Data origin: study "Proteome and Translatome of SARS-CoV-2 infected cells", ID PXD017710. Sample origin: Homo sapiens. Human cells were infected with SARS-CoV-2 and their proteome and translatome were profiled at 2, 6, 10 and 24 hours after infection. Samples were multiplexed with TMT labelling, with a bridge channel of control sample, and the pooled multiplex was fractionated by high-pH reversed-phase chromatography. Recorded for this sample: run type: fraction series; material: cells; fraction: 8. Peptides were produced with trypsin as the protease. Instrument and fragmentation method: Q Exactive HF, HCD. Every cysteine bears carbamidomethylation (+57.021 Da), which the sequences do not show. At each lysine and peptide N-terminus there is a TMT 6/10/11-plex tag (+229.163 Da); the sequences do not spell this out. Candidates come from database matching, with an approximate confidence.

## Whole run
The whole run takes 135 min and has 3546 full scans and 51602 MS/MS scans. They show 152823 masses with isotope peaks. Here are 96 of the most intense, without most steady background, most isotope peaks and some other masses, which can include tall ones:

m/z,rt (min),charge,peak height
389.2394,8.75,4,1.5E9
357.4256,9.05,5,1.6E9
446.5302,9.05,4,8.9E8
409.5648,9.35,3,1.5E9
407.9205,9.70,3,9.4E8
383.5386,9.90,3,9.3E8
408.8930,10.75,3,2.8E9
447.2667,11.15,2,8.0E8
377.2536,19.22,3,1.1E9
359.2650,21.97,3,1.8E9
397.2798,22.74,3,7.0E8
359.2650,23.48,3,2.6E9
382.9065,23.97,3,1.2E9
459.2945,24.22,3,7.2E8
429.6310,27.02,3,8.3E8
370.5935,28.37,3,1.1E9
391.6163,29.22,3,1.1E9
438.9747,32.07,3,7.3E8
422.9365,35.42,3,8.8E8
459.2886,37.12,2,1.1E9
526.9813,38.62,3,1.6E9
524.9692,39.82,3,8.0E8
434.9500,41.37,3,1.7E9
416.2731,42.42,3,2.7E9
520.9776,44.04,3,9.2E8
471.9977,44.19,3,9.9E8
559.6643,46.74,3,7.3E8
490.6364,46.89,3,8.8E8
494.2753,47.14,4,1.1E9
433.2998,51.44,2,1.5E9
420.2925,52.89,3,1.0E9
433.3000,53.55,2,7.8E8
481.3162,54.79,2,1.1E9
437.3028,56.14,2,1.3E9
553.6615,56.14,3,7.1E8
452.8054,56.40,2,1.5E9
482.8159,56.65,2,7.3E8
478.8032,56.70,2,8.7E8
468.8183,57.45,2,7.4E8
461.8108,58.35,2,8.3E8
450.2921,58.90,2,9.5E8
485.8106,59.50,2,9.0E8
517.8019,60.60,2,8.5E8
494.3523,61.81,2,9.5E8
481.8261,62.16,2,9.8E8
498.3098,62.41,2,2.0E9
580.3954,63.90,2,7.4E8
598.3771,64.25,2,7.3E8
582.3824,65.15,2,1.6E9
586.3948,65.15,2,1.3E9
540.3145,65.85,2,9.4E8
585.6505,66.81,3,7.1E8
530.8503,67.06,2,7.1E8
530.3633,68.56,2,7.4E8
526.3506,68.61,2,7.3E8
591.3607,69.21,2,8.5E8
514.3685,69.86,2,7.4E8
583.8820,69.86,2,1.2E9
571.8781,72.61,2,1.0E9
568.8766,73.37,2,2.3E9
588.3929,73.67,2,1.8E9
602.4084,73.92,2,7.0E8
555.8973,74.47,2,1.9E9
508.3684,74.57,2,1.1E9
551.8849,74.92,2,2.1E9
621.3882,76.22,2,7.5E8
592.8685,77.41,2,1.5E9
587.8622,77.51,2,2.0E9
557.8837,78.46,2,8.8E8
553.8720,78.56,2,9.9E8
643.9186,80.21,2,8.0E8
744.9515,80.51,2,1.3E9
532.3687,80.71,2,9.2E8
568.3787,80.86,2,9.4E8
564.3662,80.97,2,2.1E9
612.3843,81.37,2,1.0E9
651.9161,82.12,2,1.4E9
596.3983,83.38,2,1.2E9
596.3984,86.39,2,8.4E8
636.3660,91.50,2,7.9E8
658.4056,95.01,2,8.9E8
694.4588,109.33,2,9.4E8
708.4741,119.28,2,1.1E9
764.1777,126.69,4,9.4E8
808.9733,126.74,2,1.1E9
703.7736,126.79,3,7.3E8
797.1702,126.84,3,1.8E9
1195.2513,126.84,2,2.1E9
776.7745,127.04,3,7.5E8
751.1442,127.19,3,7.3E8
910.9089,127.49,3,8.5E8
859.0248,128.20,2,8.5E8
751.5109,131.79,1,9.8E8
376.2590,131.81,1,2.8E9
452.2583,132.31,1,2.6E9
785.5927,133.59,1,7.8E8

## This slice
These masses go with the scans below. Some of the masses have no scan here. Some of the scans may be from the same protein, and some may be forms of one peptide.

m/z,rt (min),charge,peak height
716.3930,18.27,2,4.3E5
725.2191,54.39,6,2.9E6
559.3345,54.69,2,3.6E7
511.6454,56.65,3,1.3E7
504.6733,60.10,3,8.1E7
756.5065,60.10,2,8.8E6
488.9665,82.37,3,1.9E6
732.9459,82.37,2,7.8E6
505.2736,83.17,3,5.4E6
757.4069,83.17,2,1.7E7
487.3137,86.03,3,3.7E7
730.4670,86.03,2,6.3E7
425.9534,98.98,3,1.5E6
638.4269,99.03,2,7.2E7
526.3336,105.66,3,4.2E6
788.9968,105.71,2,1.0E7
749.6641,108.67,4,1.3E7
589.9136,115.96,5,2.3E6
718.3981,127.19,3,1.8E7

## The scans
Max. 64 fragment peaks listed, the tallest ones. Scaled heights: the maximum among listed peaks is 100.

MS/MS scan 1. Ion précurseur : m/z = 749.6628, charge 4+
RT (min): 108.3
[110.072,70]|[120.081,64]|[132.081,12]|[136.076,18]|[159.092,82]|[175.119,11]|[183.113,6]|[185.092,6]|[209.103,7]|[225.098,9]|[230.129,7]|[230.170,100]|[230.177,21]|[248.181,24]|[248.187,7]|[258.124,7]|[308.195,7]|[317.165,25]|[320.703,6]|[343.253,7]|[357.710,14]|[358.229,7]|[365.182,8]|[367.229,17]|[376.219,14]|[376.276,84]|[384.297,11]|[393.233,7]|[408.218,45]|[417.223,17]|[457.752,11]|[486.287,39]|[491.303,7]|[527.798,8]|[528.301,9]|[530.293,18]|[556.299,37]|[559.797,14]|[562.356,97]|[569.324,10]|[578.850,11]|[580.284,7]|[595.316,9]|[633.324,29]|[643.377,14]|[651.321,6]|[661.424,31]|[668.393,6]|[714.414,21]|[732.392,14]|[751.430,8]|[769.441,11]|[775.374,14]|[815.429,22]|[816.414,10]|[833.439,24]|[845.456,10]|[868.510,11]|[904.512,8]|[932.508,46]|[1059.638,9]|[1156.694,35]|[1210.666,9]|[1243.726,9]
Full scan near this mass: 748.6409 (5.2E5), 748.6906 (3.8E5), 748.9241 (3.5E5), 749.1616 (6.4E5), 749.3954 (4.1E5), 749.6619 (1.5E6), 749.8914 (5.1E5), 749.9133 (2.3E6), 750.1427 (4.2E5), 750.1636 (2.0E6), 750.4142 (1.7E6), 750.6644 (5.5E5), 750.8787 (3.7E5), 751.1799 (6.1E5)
What it could be:
  AGQM[+15.9949]VTVWAAGAGVAHSPPSTLVWK (0.99)
Matched peaks: 376.28: y1, 562.36: y2, 661.42: y3, 1059.64: y7, 1156.69: y8, 578.85: y8 2+, 1243.73: y9, 358.23: b2, 486.29: b3, 633.32: b4, 732.39: b5, 833.44: b6, 932.51: b7, 569.32: b4-CH4SO, 668.39: b5-CH4SO, 769.44: b6-CH4SO, 815.43: b6-H2O, 816.41: b6-NH3, 868.51: b7-CH4SO, 904.51: a7, 185.09: int(SP), 209.10: int(AH), 225.10: int(HS), 230.13: int(WA-CO), 258.12: int(WA), 110.07: immonium H, 159.09: immonium W, 230.17: intact tag

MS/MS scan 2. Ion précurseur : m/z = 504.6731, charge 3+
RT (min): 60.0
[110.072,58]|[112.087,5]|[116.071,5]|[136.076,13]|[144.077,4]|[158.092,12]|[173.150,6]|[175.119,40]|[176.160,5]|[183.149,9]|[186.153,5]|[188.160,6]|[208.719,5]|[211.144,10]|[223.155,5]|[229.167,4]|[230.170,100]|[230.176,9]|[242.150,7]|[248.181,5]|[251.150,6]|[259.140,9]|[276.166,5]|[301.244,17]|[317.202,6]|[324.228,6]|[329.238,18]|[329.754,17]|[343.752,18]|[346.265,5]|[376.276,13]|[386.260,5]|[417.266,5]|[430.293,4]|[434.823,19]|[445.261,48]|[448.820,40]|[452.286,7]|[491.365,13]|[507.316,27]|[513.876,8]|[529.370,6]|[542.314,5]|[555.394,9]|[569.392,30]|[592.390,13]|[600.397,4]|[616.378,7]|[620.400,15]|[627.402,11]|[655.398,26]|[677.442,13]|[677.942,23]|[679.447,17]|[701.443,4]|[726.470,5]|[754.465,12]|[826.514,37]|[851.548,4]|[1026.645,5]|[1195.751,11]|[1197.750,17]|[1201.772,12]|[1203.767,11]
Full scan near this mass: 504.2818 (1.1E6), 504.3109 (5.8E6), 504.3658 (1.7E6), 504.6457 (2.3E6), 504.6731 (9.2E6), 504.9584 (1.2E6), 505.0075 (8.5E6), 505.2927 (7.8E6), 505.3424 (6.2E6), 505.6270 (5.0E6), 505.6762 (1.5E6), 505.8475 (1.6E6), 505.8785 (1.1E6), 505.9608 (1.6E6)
What it could be:
  VKPLLQVTR (0.99)
Matched peaks: 175.12: y1, 276.17: y2, 616.38: y5, 826.51: y7, 592.39: y8 2+, 329.24: b1, 343.75: b2 2+, 448.82: b4 2+, 569.39: b6 2+, 158.09: y1-NH3, 259.14: y2-NH3, 301.24: a1, 324.23: int(PLL), 452.29: int(PLLQ), 112.09: immonium R-NH3, 230.17: intact tag

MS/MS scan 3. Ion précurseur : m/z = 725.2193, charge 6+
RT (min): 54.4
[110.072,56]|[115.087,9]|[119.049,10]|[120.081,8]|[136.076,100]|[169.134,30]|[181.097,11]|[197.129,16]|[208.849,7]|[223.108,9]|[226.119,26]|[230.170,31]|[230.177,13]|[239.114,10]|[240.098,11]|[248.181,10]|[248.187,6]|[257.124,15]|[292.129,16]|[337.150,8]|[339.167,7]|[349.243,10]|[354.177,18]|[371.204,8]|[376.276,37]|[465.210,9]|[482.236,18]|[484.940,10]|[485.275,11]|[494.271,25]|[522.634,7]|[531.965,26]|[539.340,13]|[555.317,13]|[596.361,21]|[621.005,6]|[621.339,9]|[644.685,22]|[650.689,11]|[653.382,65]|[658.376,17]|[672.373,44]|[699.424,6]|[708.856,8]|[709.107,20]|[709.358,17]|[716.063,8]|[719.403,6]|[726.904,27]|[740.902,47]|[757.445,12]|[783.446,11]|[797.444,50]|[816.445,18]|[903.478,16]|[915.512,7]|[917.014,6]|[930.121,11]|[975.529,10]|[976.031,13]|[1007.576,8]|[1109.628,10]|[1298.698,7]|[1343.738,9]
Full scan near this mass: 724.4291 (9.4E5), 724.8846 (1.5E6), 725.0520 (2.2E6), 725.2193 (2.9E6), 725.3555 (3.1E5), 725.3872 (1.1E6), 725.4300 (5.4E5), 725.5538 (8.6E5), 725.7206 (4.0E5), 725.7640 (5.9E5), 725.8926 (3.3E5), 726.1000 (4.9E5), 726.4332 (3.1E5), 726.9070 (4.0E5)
What it could be:
  RPLEQQQPHHIPTSAPVYQQPQQQPVAQSYGGYK via the M+2 peak (0.90)
Matched peaks: 376.28: y1, 539.34: y2, 596.36: y3, 653.38: y4, 816.45: y5, 903.48: y6, 1298.70: y10, 1109.63: b7, 555.32: b7 2+, 1343.74: b9, 672.37: b9 2+, 740.90: b10 2+, 494.27: b10 3+, 797.44: b11 2+, 531.97: b11 3+, 975.53: b15 2+, 650.69: b15 3+, 716.06: b17 3+, 169.13: int(PV-CO), 197.13: int(PV), 226.12: int(QP), 257.12: int(QQ), 292.13: int(YQ), 354.18: int(QQP), 482.24: int(QQQP), 110.07: immonium H, 136.08: immonium Y, 230.17: intact tag, 976.03: b15 2+ iso1

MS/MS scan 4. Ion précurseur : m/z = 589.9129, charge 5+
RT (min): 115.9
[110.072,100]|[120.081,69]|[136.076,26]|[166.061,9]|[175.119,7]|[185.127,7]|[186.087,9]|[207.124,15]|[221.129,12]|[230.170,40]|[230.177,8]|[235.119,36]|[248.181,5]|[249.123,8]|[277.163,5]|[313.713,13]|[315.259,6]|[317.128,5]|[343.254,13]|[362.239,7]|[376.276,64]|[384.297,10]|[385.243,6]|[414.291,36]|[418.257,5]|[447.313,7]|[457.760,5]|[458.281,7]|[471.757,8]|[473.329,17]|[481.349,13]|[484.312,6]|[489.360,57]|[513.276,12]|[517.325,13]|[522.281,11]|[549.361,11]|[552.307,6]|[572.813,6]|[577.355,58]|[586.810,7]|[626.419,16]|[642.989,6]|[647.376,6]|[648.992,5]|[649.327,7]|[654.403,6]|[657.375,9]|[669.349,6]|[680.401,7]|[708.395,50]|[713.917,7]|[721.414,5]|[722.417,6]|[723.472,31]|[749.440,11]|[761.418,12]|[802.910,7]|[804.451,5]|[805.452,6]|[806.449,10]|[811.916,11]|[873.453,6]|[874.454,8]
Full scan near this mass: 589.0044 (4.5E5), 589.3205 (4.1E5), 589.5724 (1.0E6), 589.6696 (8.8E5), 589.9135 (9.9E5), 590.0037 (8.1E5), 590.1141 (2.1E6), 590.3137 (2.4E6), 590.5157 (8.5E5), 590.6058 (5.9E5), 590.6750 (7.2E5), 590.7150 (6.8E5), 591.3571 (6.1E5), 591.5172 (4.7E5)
What it could be:
  LAYMPHTFFIGDHANMFPHLK (0.99)
Matched peaks: 376.28: y1, 489.36: y2, 626.42: y3, 313.71: y3 2+, 723.47: y4, 362.24: y4 2+, 343.25: b1, 414.29: b2, 577.36: b3, 708.40: b4, 805.45: b5, 471.76: b6 2+, 522.28: b7 2+, 669.35: b9 2+, 811.92: b12 2+, 648.99: b15 3+, 513.28: b7-H2O 2+, 586.81: b8-H2O 2+, 802.91: b12-H2O 2+, 315.26: a1, 549.36: a3, 680.40: a4, 186.09: int(AN), 207.12: int(PH-CO), 221.13: int(TF-CO), 235.12: int(PH), 249.12: int(TF), 317.13: int(ANM), 110.07: immonium H, 120.08: immonium F, 136.08: immonium Y, 230.17: intact tag, 649.33: b15 3+ iso1

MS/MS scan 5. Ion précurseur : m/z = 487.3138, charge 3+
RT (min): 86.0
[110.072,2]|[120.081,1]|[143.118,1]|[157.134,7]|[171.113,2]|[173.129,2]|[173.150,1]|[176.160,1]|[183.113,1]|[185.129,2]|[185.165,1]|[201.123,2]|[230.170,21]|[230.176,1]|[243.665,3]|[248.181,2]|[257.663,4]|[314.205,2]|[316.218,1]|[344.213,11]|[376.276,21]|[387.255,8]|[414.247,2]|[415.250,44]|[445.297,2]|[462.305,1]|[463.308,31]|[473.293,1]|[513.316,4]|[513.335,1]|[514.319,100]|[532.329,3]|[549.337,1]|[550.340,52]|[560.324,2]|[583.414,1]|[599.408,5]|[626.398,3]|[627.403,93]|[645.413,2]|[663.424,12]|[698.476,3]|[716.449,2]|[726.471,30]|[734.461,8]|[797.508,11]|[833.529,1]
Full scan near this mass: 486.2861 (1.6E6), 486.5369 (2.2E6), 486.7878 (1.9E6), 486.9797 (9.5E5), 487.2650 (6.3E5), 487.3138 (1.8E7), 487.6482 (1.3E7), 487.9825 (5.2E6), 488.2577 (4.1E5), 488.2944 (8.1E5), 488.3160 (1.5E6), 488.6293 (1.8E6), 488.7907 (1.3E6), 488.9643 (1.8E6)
What it could be:
  NAVIVALSSK (0.99)
Matched peaks: 376.28: y1, 463.31: y2, 550.34: y3, 663.42: y4, 734.46: y5, 833.53: y6, 344.21: b1, 415.25: b2, 514.32: b3, 627.40: b4, 726.47: b5, 797.51: b6, 445.30: y2-H2O, 532.33: y3-H2O, 645.41: y4-H2O, 716.45: y5-H2O, 316.22: a1, 387.26: a2, 599.41: a4, 698.48: a5, 143.12: int(AV-CO), 157.13: int(AL-CO), 171.11: int(AV), 173.13: int(LS-CO), 183.11: int(LS-H2O), 185.13: int(AL), 201.12: int(LS), 230.17: intact tag

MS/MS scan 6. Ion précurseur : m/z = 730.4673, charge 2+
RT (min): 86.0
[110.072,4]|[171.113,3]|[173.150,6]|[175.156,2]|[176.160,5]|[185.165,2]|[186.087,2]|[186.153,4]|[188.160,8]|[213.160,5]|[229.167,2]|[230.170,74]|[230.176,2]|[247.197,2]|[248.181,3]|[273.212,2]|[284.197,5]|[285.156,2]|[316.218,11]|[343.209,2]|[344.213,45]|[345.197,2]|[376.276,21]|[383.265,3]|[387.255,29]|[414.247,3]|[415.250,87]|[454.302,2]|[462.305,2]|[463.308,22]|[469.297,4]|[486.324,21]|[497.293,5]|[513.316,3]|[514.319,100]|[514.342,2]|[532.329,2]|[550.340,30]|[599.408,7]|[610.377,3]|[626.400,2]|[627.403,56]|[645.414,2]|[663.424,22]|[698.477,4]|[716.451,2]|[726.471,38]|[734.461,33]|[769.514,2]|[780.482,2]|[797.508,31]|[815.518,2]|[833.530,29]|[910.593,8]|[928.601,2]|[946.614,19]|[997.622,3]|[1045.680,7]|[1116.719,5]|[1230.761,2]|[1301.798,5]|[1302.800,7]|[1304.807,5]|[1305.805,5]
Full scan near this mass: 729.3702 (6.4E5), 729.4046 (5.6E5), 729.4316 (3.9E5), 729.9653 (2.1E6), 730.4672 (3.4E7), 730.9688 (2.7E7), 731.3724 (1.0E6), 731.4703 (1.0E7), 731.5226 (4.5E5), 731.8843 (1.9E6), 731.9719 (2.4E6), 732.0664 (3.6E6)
Same neutral mass as scan 5, in a different charge state and at about the same time. Shared peaks include that scan's b5, b6, y1, y2, y3, y4, y5 and y6.
What it could be:
  NAVIVALSSK (0.99)
Matched peaks: 376.28: y1, 463.31: y2, 550.34: y3, 663.42: y4, 734.46: y5, 833.53: y6, 946.61: y7, 1045.68: y8, 1116.72: y9, 344.21: b1, 415.25: b2, 514.32: b3, 627.40: b4, 726.47: b5, 797.51: b6, 910.59: b7, 997.62: b8, 532.33: y3-H2O, 645.41: y4-H2O, 716.45: y5-H2O, 815.52: y6-H2O, 928.60: y7-H2O, 514.34: y8-H2O 2+, 497.29: b3-NH3, 610.38: b4-NH3, 780.48: b6-NH3, 316.22: a1, 387.26: a2, 486.32: a3, 599.41: a4, 698.48: a5, 769.51: a6, 171.11: int(AV), 185.17: int(VI-CO), 213.16: int(VI), 284.20: int(AVI), 383.27: int(AVIV), 230.17: intact tag

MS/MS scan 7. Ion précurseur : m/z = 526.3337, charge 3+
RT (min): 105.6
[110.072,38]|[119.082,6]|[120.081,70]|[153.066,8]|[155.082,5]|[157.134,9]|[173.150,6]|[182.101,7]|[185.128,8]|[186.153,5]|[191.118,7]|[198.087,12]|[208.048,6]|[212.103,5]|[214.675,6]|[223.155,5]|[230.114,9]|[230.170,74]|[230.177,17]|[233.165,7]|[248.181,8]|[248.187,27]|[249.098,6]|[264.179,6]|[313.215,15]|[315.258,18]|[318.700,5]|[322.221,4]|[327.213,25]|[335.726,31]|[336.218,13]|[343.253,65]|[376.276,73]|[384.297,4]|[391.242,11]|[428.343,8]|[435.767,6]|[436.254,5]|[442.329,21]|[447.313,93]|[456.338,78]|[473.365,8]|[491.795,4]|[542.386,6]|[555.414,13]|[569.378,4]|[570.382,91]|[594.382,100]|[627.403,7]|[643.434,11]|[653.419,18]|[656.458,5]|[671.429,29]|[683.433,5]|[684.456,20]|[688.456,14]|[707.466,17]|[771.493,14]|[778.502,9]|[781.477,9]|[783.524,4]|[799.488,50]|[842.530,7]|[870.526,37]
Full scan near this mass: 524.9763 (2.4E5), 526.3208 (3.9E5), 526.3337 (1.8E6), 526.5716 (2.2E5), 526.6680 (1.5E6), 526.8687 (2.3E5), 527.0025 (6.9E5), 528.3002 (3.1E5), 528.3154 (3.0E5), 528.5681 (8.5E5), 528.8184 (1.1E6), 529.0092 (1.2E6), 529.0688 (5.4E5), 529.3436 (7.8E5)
What it could be:
  LINTQAIFAK (0.99)
Matched peaks: 376.28: y1, 447.31: y2, 594.38: y3, 707.47: y4, 778.50: y5, 343.25: b1, 456.34: b2, 570.38: b3, 671.43: b4, 799.49: b5, 870.53: b6, 653.42: b4-H2O, 781.48: b5-H2O, 315.26: a1, 428.34: a2, 542.39: a3, 643.43: a4, 771.49: a5, 842.53: a6, 157.13: int(AI-CO), 185.13: int(AI), 212.10: int(TQ-H2O), 230.11: int(TQ), 120.08: immonium F, 230.17: intact tag

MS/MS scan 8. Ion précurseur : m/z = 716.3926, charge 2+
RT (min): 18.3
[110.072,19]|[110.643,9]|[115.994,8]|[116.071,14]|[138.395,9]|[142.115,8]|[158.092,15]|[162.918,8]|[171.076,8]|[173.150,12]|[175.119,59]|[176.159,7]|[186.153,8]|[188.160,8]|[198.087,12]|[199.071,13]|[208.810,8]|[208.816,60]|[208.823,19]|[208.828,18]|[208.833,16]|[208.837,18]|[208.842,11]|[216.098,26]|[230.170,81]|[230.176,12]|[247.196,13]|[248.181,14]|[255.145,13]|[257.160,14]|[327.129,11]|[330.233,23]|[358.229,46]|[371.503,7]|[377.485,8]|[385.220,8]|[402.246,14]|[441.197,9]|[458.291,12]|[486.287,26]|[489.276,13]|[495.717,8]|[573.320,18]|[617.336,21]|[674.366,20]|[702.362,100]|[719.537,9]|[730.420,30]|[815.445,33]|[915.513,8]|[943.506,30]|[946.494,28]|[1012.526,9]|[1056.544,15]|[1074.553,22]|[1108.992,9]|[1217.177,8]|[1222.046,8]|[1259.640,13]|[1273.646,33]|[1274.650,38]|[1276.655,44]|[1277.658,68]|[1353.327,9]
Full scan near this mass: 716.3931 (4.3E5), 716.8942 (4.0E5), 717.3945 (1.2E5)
What it could be:
  QQSELQSQVR (0.99)
Matched peaks: 175.12: y1, 402.25: y3, 489.28: y4, 617.34: y5, 730.42: y6, 946.49: y8, 1074.55: y9, 358.23: b1, 486.29: b2, 573.32: b3, 702.36: b4, 815.45: b5, 943.51: b6, 158.09: y1-NH3, 257.16: y2-NH3, 385.22: y3-NH3, 1056.54: y9-H2O, 1012.53: b7-H2O, 330.23: a1, 458.29: a2, 674.37: a4, 915.51: a6, 198.09: int(QS-H2O), 216.10: int(QS), 230.17: intact tag

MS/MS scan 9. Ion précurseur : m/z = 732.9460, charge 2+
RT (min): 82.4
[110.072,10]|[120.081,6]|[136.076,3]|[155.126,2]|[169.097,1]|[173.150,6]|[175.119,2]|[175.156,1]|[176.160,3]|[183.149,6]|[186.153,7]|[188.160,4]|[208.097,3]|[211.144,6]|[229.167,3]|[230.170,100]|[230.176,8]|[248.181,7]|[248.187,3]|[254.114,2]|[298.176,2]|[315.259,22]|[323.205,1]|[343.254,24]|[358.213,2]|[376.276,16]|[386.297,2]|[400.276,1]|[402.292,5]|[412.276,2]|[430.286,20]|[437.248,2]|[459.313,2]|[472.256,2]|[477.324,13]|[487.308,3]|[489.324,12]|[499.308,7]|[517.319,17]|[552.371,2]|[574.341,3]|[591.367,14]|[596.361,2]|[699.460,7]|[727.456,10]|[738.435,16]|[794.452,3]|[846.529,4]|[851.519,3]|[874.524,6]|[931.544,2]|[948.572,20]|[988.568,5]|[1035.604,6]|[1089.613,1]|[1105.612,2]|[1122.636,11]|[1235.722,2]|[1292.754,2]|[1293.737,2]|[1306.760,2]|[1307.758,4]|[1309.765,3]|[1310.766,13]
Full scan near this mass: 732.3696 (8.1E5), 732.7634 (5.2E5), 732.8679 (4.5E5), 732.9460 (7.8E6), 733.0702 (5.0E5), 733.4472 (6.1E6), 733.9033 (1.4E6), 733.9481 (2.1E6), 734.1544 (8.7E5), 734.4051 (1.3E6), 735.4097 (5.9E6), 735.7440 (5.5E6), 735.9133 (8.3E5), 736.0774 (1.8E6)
What it could be:
  ISSPLFNTK (0.99)
Matched peaks: 376.28: y1, 477.32: y2, 591.37: y3, 738.44: y4, 851.52: y5, 948.57: y6, 1035.60: y7, 1122.64: y8, 343.25: b1, 430.29: b2, 517.32: b3, 727.46: b5, 874.52: b6, 988.57: b7, 1089.61: b8, 459.31: y2-H2O, 574.34: y3-NH3, 931.54: y6-NH3, 1105.61: y8-NH3, 412.28: b2-H2O, 499.31: b3-H2O, 596.36: b4-H2O, 315.26: a1, 402.29: a2, 489.32: a3, 699.46: a5, 846.53: a6, 183.15: int(PL-CO), 211.14: int(PL), 298.18: int(SPL), 358.21: int(PLF), 472.26: int(PLFN), 120.08: immonium F, 230.17: intact tag

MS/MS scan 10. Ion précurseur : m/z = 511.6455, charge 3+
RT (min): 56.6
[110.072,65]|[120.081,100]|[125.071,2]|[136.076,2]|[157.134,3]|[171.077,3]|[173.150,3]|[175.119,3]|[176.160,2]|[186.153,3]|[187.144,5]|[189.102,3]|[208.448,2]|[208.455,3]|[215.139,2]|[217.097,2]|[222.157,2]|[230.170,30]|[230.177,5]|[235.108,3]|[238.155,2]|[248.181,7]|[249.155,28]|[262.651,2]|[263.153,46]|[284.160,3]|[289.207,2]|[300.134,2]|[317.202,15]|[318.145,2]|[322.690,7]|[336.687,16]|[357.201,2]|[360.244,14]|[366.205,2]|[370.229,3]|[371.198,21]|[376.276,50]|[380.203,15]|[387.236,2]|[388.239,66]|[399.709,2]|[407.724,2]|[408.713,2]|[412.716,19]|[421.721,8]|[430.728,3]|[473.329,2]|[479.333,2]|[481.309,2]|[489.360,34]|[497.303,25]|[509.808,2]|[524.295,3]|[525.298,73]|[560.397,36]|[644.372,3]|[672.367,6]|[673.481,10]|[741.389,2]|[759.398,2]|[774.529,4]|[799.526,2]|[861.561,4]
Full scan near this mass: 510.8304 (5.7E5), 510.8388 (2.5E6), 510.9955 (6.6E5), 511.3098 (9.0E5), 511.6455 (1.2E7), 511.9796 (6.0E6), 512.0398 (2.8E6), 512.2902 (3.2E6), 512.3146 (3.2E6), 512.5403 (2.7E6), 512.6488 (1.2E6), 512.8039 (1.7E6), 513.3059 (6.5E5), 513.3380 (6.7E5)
What it could be:
  SAHFSTLAIK (0.99)
Matched peaks: 376.28: y1, 489.36: y2, 560.40: y3, 673.48: y4, 774.53: y5, 861.56: y6, 317.20: b1, 388.24: b2, 525.30: b3, 263.15: b3 2+, 672.37: b4, 336.69: b4 2+, 759.40: b5, 380.20: b5 2+, 430.73: b6 2+, 370.23: b2-H2O, 741.39: b5-H2O, 371.20: b5-H2O 2+, 421.72: b6-H2O 2+, 289.21: a1, 360.24: a2, 497.30: a3, 644.37: a4, 187.14: int(TL-CO), 215.14: int(TL), 217.10: int(FS-H2O), 235.11: int(FS), 110.07: immonium H, 120.08: immonium F, 230.17: intact tag

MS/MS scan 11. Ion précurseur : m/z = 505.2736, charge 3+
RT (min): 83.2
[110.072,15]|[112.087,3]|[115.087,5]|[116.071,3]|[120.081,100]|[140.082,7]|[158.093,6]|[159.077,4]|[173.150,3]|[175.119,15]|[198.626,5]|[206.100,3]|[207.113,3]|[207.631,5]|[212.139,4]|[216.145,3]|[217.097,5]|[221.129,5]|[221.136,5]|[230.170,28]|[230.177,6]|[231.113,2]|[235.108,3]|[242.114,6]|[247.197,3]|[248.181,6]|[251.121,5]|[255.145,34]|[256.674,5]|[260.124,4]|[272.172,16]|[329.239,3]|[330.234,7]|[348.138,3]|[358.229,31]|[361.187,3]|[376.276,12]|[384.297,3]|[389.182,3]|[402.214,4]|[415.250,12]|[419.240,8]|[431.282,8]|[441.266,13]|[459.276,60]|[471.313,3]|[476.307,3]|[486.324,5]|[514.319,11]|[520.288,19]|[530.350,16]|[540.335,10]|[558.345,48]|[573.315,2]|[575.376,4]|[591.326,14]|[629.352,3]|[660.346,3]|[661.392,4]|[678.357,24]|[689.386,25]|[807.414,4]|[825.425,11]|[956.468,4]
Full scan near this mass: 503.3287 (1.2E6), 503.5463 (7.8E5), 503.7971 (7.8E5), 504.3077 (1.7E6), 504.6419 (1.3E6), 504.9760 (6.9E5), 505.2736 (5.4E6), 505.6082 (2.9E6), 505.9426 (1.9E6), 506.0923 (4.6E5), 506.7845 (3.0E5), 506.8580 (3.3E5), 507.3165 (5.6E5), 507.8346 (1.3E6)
What it could be:
  QTVMFSATFPR (0.99)
Matched peaks: 175.12: y1, 272.17: y2, 419.24: y3, 520.29: y4, 591.33: y5, 678.36: y6, 825.43: y7, 956.47: y8, 358.23: b1, 459.28: b2, 558.35: b3, 689.39: b4, 158.09: y1-NH3, 255.15: y2-NH3, 402.21: y3-NH3, 573.32: y5-H2O, 660.35: y6-H2O, 807.41: y7-H2O, 441.27: b2-H2O, 540.34: b3-H2O, 330.23: a1, 431.28: a2, 530.35: a3, 661.39: a4, 159.08: int(SA), 207.11: int(FS-CO), 217.10: int(FS-H2O), 235.11: int(FS), 242.11: int(SAT-H2O), 260.12: int(SAT), 112.09: immonium R-NH3, 120.08: immonium F, 230.17: intact tag

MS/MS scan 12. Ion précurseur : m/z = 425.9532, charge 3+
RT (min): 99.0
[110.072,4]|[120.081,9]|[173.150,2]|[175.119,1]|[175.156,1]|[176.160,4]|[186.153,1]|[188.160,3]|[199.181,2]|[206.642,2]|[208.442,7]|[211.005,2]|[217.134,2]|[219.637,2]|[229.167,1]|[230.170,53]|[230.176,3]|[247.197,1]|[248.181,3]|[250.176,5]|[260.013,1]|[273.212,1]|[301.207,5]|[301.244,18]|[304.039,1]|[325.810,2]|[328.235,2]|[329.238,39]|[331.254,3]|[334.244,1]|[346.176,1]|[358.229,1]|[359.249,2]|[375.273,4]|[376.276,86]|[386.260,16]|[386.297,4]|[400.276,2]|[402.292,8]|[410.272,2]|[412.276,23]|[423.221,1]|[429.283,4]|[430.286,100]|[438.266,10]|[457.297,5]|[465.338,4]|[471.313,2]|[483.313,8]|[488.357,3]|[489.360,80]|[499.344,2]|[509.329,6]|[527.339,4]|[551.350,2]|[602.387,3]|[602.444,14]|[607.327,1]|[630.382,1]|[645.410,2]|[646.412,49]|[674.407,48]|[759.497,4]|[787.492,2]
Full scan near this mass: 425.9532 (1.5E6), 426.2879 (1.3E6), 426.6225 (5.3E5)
What it could be:
  VTPFILK (0.99)
Matched peaks: 376.28: y1, 489.36: y2, 602.44: y3, 329.24: b1, 430.29: b2, 527.34: b3, 674.41: b4, 787.49: b5, 359.25: y1-NH3, 412.28: b2-H2O, 509.33: b3-H2O, 301.24: a1, 402.29: a2, 499.34: a3, 646.41: a4, 759.50: a5, 346.18: int(TPF), 120.08: immonium F, 230.17: intact tag

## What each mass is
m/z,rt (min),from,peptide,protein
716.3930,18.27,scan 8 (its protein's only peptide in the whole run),QQSELQSQVR,LASP1 (rests on one peptide)
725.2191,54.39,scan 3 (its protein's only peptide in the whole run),RPLEQQQPHHIPTSAPVYQQPQQQPVAQSYGGYK via the M+2 peak,LASP1 (rests on one peptide)
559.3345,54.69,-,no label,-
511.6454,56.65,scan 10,SAHFSTLAIK,OGT
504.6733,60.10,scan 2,VKPLLQVTR,MYH10 (or a close relative)
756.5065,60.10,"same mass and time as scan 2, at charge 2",VKPLLQVTR,MYH10 (or a close relative)
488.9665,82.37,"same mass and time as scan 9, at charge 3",ISSPLFNTK,OGT
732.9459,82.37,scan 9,ISSPLFNTK,OGT
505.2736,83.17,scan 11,QTVMFSATFPR,DDX46
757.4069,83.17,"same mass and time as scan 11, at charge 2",QTVMFSATFPR,DDX46
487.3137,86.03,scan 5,NAVIVALSSK,UBE2K
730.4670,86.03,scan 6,NAVIVALSSK,UBE2K
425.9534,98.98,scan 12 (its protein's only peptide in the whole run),VTPFILK,TOMM5 (rests on one peptide)
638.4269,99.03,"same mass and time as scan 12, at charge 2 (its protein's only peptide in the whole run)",VTPFILK,TOMM5 (rests on one peptide)
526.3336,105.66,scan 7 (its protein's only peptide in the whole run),LINTQAIFAK,DHPS (rests on one peptide)
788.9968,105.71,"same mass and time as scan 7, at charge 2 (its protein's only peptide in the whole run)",LINTQAIFAK,DHPS (rests on one peptide)
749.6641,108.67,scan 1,AGQM[+15.9949]VTVWAAGAGVAHSPPSTLVWK,LMNB2
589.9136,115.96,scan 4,LAYMPHTFFIGDHANMFPHLK,OGT
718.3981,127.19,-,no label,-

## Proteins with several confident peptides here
- Scans 3 and 8: 2 peptides of LIM and SH3 domain protein 1 (LASP1, Q14847). These scans cover residues 76-85 and 154-187 of its 261 residues.
- Scans 4, 9 and 10: 3 peptides of UDP-N-acetylglucosamine--peptide N-acetylglucosaminyltransferase 110 kDa subunit (OGT, O15294). These scans cover residues 74-83, 696-716 and 1002-1010 of its 1046 residues.